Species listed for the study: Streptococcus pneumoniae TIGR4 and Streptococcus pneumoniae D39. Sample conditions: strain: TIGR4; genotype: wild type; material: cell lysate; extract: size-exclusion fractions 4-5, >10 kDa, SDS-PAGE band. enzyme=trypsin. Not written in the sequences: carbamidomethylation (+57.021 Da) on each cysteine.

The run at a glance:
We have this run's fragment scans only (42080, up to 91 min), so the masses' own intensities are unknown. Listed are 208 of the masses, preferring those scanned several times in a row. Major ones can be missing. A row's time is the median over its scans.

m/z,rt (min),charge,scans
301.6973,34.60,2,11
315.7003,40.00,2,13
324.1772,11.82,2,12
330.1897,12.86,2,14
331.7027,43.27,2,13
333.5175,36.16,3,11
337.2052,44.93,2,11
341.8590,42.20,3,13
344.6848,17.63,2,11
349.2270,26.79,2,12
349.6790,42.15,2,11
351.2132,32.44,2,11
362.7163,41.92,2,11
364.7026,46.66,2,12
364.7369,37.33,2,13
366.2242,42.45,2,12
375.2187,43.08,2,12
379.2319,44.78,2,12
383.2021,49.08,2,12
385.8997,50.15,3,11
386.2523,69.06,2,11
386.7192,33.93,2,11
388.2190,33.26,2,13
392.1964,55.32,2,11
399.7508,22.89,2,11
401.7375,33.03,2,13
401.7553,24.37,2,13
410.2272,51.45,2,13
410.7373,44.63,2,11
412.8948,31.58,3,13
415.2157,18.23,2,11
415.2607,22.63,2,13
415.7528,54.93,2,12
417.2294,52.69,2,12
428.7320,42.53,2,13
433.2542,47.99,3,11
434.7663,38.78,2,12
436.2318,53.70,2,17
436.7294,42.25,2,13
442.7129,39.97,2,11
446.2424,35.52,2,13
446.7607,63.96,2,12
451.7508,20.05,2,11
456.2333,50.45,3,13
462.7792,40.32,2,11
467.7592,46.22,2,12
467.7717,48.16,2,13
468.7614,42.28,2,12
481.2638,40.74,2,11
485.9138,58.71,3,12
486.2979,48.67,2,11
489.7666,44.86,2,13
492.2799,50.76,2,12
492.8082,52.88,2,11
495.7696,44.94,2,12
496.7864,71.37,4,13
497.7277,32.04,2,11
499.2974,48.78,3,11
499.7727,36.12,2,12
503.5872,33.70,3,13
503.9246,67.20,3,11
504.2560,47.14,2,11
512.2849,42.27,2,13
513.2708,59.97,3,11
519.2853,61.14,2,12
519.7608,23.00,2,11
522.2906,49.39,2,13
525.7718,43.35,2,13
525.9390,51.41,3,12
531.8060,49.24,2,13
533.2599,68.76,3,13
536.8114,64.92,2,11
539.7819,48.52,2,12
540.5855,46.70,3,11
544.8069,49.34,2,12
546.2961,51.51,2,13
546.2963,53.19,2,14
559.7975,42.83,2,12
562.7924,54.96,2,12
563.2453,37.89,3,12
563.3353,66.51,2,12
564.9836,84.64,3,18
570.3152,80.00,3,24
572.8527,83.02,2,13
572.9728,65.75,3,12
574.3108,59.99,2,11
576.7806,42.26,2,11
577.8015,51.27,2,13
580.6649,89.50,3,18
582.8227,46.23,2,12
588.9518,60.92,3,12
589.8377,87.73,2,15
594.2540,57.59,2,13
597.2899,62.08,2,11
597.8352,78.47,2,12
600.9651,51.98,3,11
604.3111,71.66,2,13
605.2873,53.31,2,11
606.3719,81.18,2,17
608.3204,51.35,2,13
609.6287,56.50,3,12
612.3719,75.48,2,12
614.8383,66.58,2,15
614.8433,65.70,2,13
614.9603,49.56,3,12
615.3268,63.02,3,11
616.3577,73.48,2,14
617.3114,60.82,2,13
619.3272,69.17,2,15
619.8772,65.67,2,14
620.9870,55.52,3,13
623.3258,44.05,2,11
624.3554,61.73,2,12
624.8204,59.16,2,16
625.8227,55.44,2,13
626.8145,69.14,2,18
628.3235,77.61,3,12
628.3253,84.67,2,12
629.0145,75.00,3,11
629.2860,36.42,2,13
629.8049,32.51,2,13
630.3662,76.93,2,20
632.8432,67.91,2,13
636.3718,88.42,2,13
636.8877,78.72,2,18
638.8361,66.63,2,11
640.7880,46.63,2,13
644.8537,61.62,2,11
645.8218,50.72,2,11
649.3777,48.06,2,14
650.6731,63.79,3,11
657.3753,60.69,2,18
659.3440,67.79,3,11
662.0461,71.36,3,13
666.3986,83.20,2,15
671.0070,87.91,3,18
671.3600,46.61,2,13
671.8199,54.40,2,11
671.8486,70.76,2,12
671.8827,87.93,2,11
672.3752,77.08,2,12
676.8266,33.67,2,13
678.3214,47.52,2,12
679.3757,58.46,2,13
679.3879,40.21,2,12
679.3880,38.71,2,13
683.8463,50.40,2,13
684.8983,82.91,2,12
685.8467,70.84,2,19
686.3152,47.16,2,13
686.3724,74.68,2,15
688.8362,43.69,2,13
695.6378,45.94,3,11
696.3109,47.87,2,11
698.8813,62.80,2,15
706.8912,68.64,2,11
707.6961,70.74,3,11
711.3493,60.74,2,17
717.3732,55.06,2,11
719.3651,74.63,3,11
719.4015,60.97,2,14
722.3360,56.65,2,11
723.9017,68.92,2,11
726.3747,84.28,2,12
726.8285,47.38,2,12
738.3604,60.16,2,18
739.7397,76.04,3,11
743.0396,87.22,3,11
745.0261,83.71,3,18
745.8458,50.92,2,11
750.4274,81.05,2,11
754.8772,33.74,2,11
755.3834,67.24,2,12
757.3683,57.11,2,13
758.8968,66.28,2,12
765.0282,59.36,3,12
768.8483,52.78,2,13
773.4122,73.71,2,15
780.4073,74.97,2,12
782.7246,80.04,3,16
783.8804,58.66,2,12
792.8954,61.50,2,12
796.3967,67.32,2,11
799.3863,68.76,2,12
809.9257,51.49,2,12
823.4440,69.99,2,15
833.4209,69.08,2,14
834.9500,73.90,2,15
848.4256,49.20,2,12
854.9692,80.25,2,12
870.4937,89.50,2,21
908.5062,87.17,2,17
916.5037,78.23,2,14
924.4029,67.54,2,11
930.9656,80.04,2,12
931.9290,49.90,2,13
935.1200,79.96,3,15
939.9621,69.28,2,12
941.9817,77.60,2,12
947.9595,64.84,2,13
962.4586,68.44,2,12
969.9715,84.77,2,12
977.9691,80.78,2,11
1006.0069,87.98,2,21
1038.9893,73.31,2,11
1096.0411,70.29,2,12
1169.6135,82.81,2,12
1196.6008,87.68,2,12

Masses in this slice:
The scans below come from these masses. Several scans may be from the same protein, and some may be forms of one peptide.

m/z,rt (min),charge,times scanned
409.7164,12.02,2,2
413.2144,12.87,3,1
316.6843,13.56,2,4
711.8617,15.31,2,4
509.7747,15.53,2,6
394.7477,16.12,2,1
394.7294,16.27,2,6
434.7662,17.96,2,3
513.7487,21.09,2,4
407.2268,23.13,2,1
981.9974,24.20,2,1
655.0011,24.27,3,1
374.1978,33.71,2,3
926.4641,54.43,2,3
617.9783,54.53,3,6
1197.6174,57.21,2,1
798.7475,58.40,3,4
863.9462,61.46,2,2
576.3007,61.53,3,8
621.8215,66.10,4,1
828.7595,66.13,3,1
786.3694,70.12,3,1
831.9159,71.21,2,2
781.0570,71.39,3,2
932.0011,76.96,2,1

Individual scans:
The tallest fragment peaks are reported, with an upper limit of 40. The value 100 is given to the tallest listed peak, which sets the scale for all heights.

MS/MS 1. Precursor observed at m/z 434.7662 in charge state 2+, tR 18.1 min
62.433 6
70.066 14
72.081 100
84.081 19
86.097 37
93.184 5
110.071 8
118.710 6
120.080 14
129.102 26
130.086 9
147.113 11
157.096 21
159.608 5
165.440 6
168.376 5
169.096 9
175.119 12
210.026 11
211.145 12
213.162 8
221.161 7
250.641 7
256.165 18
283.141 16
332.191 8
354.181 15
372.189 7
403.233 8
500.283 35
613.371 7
Peak annotations: 147.113 y1+, 332.191 y3+, 403.233 y4+, 500.283 y5+, 250.641 y5++, 613.371 y6+, 157.096 b2+, 256.165 b3+, 130.086 y1-NH3+, 129.102 a2+, 169.096 internal PA, 211.145 internal LP, 283.141 internal PAN, 70.066 immonium P, 72.081 immonium V, 84.081 immonium K-NH3, 86.097 immonium L/I
Matches:
1. VGVLPANAK - 0.99
From: Cell wall surface anchor family protein (SP_0463, A0A0H2UNM7)

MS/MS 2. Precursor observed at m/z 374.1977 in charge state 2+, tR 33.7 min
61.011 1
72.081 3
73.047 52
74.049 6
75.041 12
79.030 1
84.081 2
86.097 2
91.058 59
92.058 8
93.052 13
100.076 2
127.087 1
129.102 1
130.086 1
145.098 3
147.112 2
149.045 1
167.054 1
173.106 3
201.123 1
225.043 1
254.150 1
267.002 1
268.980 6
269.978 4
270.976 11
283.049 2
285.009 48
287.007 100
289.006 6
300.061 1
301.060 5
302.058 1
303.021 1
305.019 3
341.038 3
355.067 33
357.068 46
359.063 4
Peak annotations: -
Matches: none found

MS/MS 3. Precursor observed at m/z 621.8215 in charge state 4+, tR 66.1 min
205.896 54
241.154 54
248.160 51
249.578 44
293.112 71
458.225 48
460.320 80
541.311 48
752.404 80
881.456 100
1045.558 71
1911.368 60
Peak annotations: 248.160 y2+, 460.320 y4+, 881.456 y7+, 458.225 b4+
Matches:
1. VDKDTPVNHQVGDVVEYEIVTK - 0.60
From: Cell wall surface anchor family protein (SP_0463, A0A0H2UNM7), if the peptide is right

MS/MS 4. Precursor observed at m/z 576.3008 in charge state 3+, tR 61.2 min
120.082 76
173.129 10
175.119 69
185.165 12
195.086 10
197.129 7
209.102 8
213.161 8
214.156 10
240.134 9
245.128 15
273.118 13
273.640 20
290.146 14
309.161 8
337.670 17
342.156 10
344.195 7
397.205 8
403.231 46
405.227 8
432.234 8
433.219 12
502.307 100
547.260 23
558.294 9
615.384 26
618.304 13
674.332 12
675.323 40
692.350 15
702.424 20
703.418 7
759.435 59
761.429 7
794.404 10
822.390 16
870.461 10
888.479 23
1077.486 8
Peak annotations: 175.119 y1+, 290.146 y2+, 403.231 y3+, 502.307 y4+, 615.384 y5+, 702.424 y6+, 759.435 y7+, 888.479 y8+, 692.350 b7+, 273.118 y2-NH3+, 870.461 y8-H2O+, 432.234 b4-H2O+, 433.219 b4-NH3+, 547.260 b5-NH3+, 273.640 b5-H2O++, 618.304 b6-NH3+, 309.161 b6-H2O++, 674.332 b7-H2O+, 675.323 b7-NH3+, 337.670 b7-H2O++, 822.390 b8-NH3+, 214.156 a2+, 185.165 internal IV-CO, 209.102 internal AH, 213.161 internal IV, 120.082 immonium F
Matches:
1. QIAHNAGFEGSIVIDR - 0.99
From: Chaperonin GroEL (groEL, Q04IQ3)

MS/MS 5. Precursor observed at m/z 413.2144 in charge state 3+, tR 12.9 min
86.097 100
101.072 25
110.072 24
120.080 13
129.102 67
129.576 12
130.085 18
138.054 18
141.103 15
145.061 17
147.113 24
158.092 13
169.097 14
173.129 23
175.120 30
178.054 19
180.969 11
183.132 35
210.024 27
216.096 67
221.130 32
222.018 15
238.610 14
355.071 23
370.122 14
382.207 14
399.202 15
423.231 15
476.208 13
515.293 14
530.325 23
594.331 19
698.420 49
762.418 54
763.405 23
Peak annotations: 147.113 y1+, 594.331 y5+, 762.418 y7+, 476.208 b5+, 129.102 y1-H2O+, 130.085 y1-NH3+, 698.420 y7-CH4SO+, 173.129 a2+, 216.096 internal SGA, 86.097 immonium L/I
Matches:
1. LSGAM(+15.99)PATAM(+15.99)KK - 0.90
From: Cell wall surface anchor family protein (SP_0463, A0A0H2UNM7)

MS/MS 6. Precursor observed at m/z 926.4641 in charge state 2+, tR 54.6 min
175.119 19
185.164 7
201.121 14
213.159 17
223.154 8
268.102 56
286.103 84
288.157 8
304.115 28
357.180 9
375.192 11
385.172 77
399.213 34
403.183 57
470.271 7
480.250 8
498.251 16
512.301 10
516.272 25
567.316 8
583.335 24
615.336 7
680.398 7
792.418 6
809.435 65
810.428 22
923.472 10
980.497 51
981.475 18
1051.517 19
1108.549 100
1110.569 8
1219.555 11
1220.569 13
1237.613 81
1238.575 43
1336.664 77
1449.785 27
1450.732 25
Peak annotations: 175.119 y1+, 399.213 y3+, 512.301 y4+, 583.335 y5+, 809.435 y7+, 923.472 y8+, 980.497 y9+, 1051.517 y10+, 1108.549 y11+, 1237.613 y12+, 1336.664 y13+, 304.115 b3+, 403.183 b4+, 516.272 b5+, 615.336 b6+, 1220.569 y12-NH3+, 286.103 b3-H2O+, 385.172 b4-H2O+, 498.251 b5-H2O+, 375.192 a4+, 185.164 internal VI-CO, 213.159 internal VI, 288.157 internal STV, 357.180 internal VEGA
Matches:
1. DSTVIVEGAGNPEAISHR - 0.99
From: Chaperonin GroEL (groEL, Q04IQ3)

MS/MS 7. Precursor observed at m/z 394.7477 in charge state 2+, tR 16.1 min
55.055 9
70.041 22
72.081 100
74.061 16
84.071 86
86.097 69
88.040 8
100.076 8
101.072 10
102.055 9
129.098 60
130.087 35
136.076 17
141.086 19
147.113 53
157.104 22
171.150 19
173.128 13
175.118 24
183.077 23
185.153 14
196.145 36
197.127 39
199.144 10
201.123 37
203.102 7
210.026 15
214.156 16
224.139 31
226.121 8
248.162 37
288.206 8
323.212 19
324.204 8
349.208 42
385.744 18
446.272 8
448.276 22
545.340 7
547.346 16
Peak annotations: 147.113 y1+, 248.162 y2+, 349.208 y3+, 448.276 y4+, 547.346 y5+, 130.087 y1-NH3+, 224.139 b2-H2O+, 323.212 b3-H2O+, 101.072 a1+, 214.156 a2+, 385.744 parent-H2O++, 171.150 internal VV-CO, 173.128 internal VT-CO, 199.144 internal VV, 201.123 internal VT, 203.102 internal TT, 72.081 immonium V, 74.061 immonium T, 86.097 immonium L/I
Matches:
1. QLVVTTK - 0.99
From: Cell wall surface anchor family protein (SP_0463, A0A0H2UNM7)

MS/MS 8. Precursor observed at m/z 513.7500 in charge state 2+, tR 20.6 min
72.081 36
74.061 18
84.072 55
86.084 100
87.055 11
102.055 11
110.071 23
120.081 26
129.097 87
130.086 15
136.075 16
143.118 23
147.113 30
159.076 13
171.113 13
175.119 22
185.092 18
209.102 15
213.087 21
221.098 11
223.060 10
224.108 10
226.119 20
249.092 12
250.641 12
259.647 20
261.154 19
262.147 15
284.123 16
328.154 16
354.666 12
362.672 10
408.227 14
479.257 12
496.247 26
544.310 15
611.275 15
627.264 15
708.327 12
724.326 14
Peak annotations: 147.113 y1+, 261.154 y2+, 408.227 y3+, 479.257 y4+, 249.092 b2+, 130.086 y1-NH3+, 185.092 b2-CH4SO+, 221.098 a2+, 74.061 immonium T, 87.055 immonium N, 102.055 immonium E, 120.081 immonium F
Matches:
1. M(+15.99)TEGLAFNK - 0.99
From: Cell wall surface anchor family protein (SP_0463, A0A0H2UNM7)

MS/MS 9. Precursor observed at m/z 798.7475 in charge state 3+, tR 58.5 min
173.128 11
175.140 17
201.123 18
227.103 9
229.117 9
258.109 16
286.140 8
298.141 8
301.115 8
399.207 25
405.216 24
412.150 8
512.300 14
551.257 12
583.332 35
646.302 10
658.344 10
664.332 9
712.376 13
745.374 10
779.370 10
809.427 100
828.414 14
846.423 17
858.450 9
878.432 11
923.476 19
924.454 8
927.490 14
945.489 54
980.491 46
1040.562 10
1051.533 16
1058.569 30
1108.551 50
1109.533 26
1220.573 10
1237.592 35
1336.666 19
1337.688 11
Relative to scan 6, this peptide measures about 542.31 Da heavier. Recurring here: that scan's y5+, y7+, y8+, y9+, y10+, y11+, y12+ and y13+. Shifted by that mass: scan 6's b3+ to 846.423 (b8+ here), b4+ to 945.489 (b9+ here), b5+ to 1058.569 (b10+ here).
Peak annotations: 399.207 y3+, 512.300 y4+, 583.332 y5+, 712.376 y6+, 809.427 y7+, 405.216 y7++, 923.476 y8+, 980.491 y9+, 1051.533 y10+, 1108.551 y11+, 1237.592 y12+, 1336.666 y13+, 201.123 b2+, 658.344 b6+, 745.374 b7+, 846.423 b8+, 945.489 b9+, 1058.569 b10+, 1220.573 y12-NH3+, 828.414 b8-H2O+, 927.490 b9-H2O+, 1040.562 b10-H2O+, 173.128 a2+, 227.103 internal PE, 229.117 internal VE, 258.109 internal EGA, 286.140 internal VEG, 298.141 internal PEA
Matches:
1. VTVDKDSTVIVEGAGNPEAISHR - 0.99
From: Chaperonin GroEL (groEL, Q04IQ3)

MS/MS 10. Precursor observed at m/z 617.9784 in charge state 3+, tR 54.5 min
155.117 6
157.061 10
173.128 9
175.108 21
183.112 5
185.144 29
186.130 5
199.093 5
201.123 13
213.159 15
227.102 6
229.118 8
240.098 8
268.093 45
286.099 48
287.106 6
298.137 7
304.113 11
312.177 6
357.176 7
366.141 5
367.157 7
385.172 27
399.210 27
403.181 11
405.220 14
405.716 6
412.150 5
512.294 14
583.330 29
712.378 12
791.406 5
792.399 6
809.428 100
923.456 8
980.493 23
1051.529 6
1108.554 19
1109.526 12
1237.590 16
The same neutral mass as scan 6, in a different charge state and at about the same time. Recurring here: scan 6's y4+, y5+, y7+, y8+, y9+, y10+, y11+ and y12+.
Peak annotations: 312.177 y2+, 399.210 y3+, 512.294 y4+, 583.330 y5+, 712.378 y6+, 809.428 y7+, 405.220 y7++, 923.456 y8+, 980.493 y9+, 1051.529 y10+, 1108.554 y11+, 1237.590 y12+, 304.113 b3+, 403.181 b4+, 791.406 y7-H2O+, 792.399 y7-NH3+, 286.099 b3-H2O+, 385.172 b4-H2O+, 173.128 internal TV-CO, 183.112 internal TV-H2O, 201.123 internal TV, 213.159 internal VI, 227.102 internal PE, 229.118 internal VE, 357.176 internal VEGA
Matches:
1. DSTVIVEGAGNPEAISHR - 0.99
From: Chaperonin GroEL (groEL, Q04IQ3)

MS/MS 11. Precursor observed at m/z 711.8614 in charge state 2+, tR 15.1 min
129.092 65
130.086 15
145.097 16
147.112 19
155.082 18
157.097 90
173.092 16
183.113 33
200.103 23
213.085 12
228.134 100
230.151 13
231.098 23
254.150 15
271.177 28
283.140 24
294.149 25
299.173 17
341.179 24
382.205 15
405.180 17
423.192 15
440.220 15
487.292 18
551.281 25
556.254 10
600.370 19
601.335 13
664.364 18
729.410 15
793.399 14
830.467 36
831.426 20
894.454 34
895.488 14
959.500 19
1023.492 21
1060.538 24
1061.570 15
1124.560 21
Peak annotations: 147.112 y1+, 294.149 y2+, 423.192 y3+, 551.281 y4+, 664.364 y5+, 793.399 y6+, 894.454 y7+, 1023.492 y8+, 1124.560 y9+, 157.097 b2+, 228.134 b3+, 299.173 b4+, 130.086 y1-NH3+, 230.151 y2-CH4SO+, 405.180 y3-H2O+, 600.370 y5-CH4SO+, 729.410 y6-CH4SO+, 959.500 y8-CH4SO+, 382.205 b5-H2O+, 271.177 a4+, 145.097 internal AT-CO, 155.082 internal AT-H2O, 173.092 internal AT, 200.103 internal GAA, 213.085 internal TE-H2O, 231.098 internal TE
Matches:
1. VGAATETELKEM(+15.99)K - 0.99
From: Chaperonin GroEL (groEL, Q04IQ3)

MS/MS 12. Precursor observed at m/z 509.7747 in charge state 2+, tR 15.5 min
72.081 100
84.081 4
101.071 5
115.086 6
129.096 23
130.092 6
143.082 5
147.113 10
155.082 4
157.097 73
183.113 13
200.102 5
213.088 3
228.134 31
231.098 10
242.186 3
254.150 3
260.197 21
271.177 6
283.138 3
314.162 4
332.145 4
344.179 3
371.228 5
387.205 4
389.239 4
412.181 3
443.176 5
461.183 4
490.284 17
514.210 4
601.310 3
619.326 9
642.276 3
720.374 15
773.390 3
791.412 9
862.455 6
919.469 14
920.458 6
Against scan 11, this peptide measures about 404.17 Da lighter. Shared peaks include scan 11's b2+, b3+ and y1+. Shifted by that mass: that scan's y5+ to 260.197 (y2+ here), y7+ to 490.284 (y4+ here), y8+ to 619.326 (y5+ here), y9+ to 720.374 (y6+ here).
Peak annotations: 147.113 y1+, 260.197 y2+, 389.239 y3+, 490.284 y4+, 619.326 y5+, 720.374 y6+, 791.412 y7+, 862.455 y8+, 919.469 y9+, 157.097 b2+, 228.134 b3+, 242.186 y2-H2O+, 371.228 y3-H2O+, 601.310 y5-H2O+, 387.205 y7-H2O++, 115.086 internal AA-CO, 143.082 internal AA, 200.102 internal GAA, 213.088 internal TE-H2O, 231.098 internal TE, 332.145 internal TET, 344.179 internal TEL, 461.183 internal TETE, 72.081 immonium V, 84.081 immonium K-NH3
Matches:
1. VGAATETELK - 0.99
From: Chaperonin GroEL (groEL, Q04IQ3)

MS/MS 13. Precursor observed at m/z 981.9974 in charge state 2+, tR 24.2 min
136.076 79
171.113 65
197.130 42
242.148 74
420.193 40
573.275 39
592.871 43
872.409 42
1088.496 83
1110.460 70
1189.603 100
Peak annotations: 1189.603 y10+, 171.113 b2+, 242.148 b3+, 872.409 y7-NH3+, 573.275 b6-NH3+, 136.076 immonium Y
Matches:
1. AVAAYNALTAQQQTQQEK - 0.60
From: Cell wall surface anchor family protein (SP_0463, A0A0H2UNM7), if the peptide is right

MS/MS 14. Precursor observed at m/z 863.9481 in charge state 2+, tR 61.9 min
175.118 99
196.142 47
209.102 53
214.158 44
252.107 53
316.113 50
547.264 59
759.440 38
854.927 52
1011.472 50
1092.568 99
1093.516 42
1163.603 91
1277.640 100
Peak annotations: 175.118 y1+, 759.440 y7+, 1092.568 y10+, 1163.603 y11+, 1277.640 y12+, 547.264 b5-NH3+, 214.158 a2+, 209.102 internal AH, 252.107 internal HN
Matches:
1. QIAHNAGFEGSIVIDR - 0.90
From: Chaperonin GroEL (groEL, Q04IQ3)

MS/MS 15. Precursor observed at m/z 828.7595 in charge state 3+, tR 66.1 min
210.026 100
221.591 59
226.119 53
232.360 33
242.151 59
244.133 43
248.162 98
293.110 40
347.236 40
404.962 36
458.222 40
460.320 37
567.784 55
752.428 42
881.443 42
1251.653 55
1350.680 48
Peak annotations: 248.162 y2+, 347.236 y3+, 460.320 y4+, 752.428 y6+, 1251.653 y11+, 458.222 b4+, 567.784 b10++
Matches:
1. VDKDTPVNHQVGDVVEYEIVTK - 0.90
From: Cell wall surface anchor family protein (SP_0463, A0A0H2UNM7)

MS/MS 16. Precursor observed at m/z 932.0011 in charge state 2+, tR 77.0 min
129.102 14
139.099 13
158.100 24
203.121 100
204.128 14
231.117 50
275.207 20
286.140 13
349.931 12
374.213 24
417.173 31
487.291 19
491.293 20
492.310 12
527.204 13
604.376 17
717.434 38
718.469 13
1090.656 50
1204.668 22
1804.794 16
Peak annotations: 275.207 y2+, 604.376 y5+, 1090.656 y9+, 231.117 b2+, 417.173 b4+, 129.102 y1-H2O+, 203.121 a2+, 286.140 internal VAD, 487.291 internal PYIL
Matches:
1. MVADLENPYILITDKK - 0.90
From: Chaperonin GroEL (groEL, Q04IQ3)

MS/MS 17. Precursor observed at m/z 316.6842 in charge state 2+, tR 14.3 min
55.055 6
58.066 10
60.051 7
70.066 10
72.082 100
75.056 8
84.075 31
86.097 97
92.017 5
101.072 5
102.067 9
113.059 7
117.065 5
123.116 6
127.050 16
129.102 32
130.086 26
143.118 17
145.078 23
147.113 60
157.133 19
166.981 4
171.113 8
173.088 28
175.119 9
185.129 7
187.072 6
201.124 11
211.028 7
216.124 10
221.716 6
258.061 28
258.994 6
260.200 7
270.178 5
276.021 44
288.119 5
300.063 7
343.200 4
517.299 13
Peak annotations: -
Matches: no confident match

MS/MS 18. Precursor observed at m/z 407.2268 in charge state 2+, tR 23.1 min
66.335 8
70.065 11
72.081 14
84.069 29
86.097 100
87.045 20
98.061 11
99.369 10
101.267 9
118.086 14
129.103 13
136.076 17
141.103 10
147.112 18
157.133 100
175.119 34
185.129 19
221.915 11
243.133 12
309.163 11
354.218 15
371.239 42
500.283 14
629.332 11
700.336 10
Peak annotations: 175.119 y1+, 371.239 y3+, 500.283 y4+, 629.332 y5+, 185.129 b2+, 354.218 y3-NH3+, 157.133 a2+, 243.133 internal LE, 70.065 immonium P, 72.081 immonium V, 86.097 immonium L/I
Matches:
1. ALEEPVR - 0.98
From: Chaperonin GroEL (groEL, Q04IQ3)

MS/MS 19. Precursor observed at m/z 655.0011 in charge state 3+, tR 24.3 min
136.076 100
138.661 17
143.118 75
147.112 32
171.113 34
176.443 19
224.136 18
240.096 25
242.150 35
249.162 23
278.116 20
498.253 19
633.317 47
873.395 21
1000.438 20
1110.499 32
Peak annotations: 147.112 y1+, 633.317 y5+, 171.113 b2+, 242.150 b3+, 224.136 b3-H2O+, 143.118 a2+, 278.116 internal YN, 136.076 immonium Y
Matches:
1. AVAAYNALTAQQQTQQEK - 0.60
From: Cell wall surface anchor family protein (SP_0463, A0A0H2UNM7), if the peptide is right

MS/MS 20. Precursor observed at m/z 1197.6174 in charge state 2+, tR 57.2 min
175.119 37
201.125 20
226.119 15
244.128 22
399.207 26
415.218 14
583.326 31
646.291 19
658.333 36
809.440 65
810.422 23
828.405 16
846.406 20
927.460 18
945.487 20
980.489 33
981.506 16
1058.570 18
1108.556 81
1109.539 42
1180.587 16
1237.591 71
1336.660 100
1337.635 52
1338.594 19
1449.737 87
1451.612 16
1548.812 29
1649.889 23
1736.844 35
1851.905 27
The same neutral mass as scan 9, in a different charge state. Shared peaks include that scan's b10+, y3+, y5+, y7+, y9+, y11+, y12+ and y13+.
Peak annotations: 175.119 y1+, 399.207 y3+, 583.326 y5+, 809.440 y7+, 980.489 y9+, 1108.556 y11+, 1237.591 y12+, 1336.660 y13+, 1449.737 y14+, 1548.812 y15+, 1649.889 y16+, 1851.905 y18+, 201.125 b2+, 415.218 b4+, 658.333 b6+, 846.406 b8+, 945.487 b9+, 1058.570 b10+, 981.506 y19-H2O++, 828.405 b8-H2O+, 927.460 b9-H2O+, 244.128 internal DK
Matches:
1. VTVDKDSTVIVEGAGNPEAISHR - 0.99
From: Chaperonin GroEL (groEL, Q04IQ3)

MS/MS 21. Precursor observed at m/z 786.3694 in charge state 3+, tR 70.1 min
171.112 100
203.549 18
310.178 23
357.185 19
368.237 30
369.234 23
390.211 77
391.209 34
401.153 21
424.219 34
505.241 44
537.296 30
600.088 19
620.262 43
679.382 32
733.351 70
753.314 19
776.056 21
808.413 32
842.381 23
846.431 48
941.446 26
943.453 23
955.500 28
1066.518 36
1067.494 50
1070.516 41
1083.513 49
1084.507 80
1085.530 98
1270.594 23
Peak annotations: -
Matches: unassigned

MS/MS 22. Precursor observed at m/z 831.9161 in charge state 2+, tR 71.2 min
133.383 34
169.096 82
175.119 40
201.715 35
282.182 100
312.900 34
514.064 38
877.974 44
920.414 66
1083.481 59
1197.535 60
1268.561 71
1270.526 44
Peak annotations: 175.119 y1+, 920.414 y8+, 1083.481 y9+, 1197.535 y10+, 1268.561 y11+, 282.182 b3+, 169.096 internal PA
Matches:
1. IPALANYATANWSDR - 0.90
From: Cell wall surface anchor family protein (SP_0463, A0A0H2UNM7)

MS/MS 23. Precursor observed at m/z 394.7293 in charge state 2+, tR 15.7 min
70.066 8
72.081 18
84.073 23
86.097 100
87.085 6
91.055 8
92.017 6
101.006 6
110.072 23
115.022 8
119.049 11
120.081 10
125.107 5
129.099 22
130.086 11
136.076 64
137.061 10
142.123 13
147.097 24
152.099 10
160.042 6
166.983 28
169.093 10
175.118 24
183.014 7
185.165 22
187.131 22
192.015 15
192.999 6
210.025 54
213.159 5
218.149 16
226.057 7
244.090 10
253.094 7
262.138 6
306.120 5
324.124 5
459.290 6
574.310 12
Peak annotations: 218.149 y2+, 459.290 y5+, 574.310 y6+, 130.086 y1-NH3+, 86.097 immonium L/I
Matches:
1. LTDAGLAK - 0.85
From: Cell wall surface anchor family protein (SP_0463, A0A0H2UNM7)

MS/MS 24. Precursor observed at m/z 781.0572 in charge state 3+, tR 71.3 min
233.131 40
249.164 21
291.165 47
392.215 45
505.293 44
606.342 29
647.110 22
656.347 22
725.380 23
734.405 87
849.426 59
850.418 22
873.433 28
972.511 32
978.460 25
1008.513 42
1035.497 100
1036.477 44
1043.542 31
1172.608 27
Peak annotations: 291.165 y3+, 392.215 y4+, 505.293 y5+, 606.342 y6+, 734.405 y8+, 849.426 y9+, 978.460 y10+, 1035.497 y11+, 656.347 b5+, 249.164 a2+
Matches:
1. IYEIHSLSTYVGEDGATLTGSK - 0.90
From: Cell wall surface anchor family protein (SP_0463, A0A0H2UNM7)

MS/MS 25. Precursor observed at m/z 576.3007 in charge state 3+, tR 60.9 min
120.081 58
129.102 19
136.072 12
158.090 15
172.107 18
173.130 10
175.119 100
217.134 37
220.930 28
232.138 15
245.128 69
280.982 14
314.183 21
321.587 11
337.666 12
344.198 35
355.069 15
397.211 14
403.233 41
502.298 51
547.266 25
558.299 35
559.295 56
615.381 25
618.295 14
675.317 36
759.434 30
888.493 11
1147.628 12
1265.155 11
The same precursor as scan 4 and at about the same time. The peaks in common include that scan's y1+, y3+, y4+, y5+, y7+ and y8+.
Peak annotations: 175.119 y1+, 403.233 y3+, 502.298 y4+, 615.381 y5+, 759.434 y7+, 888.493 y8+, 158.090 y1-NH3+, 547.266 b5-NH3+, 618.295 b6-NH3+, 675.317 b7-NH3+, 337.666 b7-H2O++, 120.081 immonium F
Matches:
1. QIAHNAGFEGSIVIDR - 0.90
From: Chaperonin GroEL (groEL, Q04IQ3)

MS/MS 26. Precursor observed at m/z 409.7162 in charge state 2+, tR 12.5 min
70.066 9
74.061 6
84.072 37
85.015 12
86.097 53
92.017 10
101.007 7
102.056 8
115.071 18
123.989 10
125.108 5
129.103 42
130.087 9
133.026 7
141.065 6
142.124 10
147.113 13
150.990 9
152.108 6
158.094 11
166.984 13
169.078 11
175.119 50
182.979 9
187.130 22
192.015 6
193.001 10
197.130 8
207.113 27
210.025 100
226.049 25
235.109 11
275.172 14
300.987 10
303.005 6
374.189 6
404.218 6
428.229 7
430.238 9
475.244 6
Peak annotations: 147.113 y1+, 275.172 y3+, 404.218 y4+, 475.244 y5+, 129.103 y1-H2O+, 130.087 y1-NH3+, 197.130 b2-H2O+, 74.061 immonium T, 86.097 immonium L/I, 102.056 immonium E
Matches:
1. LTEAEGAK - 0.98
From: Cell wall surface anchor family protein (SP_0463, A0A0H2UNM7)

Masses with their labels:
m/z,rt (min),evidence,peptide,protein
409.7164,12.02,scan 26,LTEAEGAK,Cell wall surface anchor family protein (A0A0H2UNM7)
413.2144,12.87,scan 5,LSGAM(+15.99)PATAM(+15.99)KK,Cell wall surface anchor family protein (A0A0H2UNM7)
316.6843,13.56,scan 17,unknown,-
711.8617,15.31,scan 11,VGAATETELKEM(+15.99)K,groEL
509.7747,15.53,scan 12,VGAATETELK,groEL
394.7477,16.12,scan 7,QLVVTTK,Cell wall surface anchor family protein (A0A0H2UNM7)
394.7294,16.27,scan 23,LTDAGLAK,Cell wall surface anchor family protein (A0A0H2UNM7)
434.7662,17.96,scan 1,VGVLPANAK,Cell wall surface anchor family protein (A0A0H2UNM7)
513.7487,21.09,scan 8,M(+15.99)TEGLAFNK,Cell wall surface anchor family protein (A0A0H2UNM7)
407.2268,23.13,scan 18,ALEEPVR,groEL
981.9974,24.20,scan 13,AVAAYNALTAQQQTQQEK (uncertain),"Cell wall surface anchor family protein (A0A0H2UNM7), if the peptide is right"
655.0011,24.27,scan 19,AVAAYNALTAQQQTQQEK (uncertain),"Cell wall surface anchor family protein (A0A0H2UNM7), if the peptide is right"
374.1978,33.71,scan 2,unknown,-
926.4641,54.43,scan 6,DSTVIVEGAGNPEAISHR,groEL
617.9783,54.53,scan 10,DSTVIVEGAGNPEAISHR,groEL
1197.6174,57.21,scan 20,VTVDKDSTVIVEGAGNPEAISHR,groEL
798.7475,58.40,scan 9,VTVDKDSTVIVEGAGNPEAISHR,groEL
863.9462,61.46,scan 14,QIAHNAGFEGSIVIDR,groEL
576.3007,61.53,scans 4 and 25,QIAHNAGFEGSIVIDR,groEL
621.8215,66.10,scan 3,VDKDTPVNHQVGDVVEYEIVTK (uncertain),"Cell wall surface anchor family protein (A0A0H2UNM7), if the peptide is right"
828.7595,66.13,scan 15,VDKDTPVNHQVGDVVEYEIVTK,Cell wall surface anchor family protein (A0A0H2UNM7)
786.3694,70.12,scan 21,unknown,-
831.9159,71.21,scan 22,IPALANYATANWSDR,Cell wall surface anchor family protein (A0A0H2UNM7)
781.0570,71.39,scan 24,IYEIHSLSTYVGEDGATLTGSK,Cell wall surface anchor family protein (A0A0H2UNM7)
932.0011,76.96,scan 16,MVADLENPYILITDKK,groEL

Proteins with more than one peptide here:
- Scans 1, 5, 7, 8, 15, 22, 23, 24 and 26: 9 peptides of Cell wall surface anchor family protein (SP_0463, A0A0H2UNM7). These scans cover residues 66-74, 109-128, 141-162, 206-251, 281-288 and 491-497 of its 665 residues. Scans 3, 13 and 19 may belong here too.
- Scans 4, 6, 9, 10, 11, 12, 14, 16, 18, 20 and 25: 7 peptides of Chaperonin GroEL (groEL, Q04IQ3). These scans cover residues 209-224, 321-343, 379-391 and 443-465 of its 540 residues.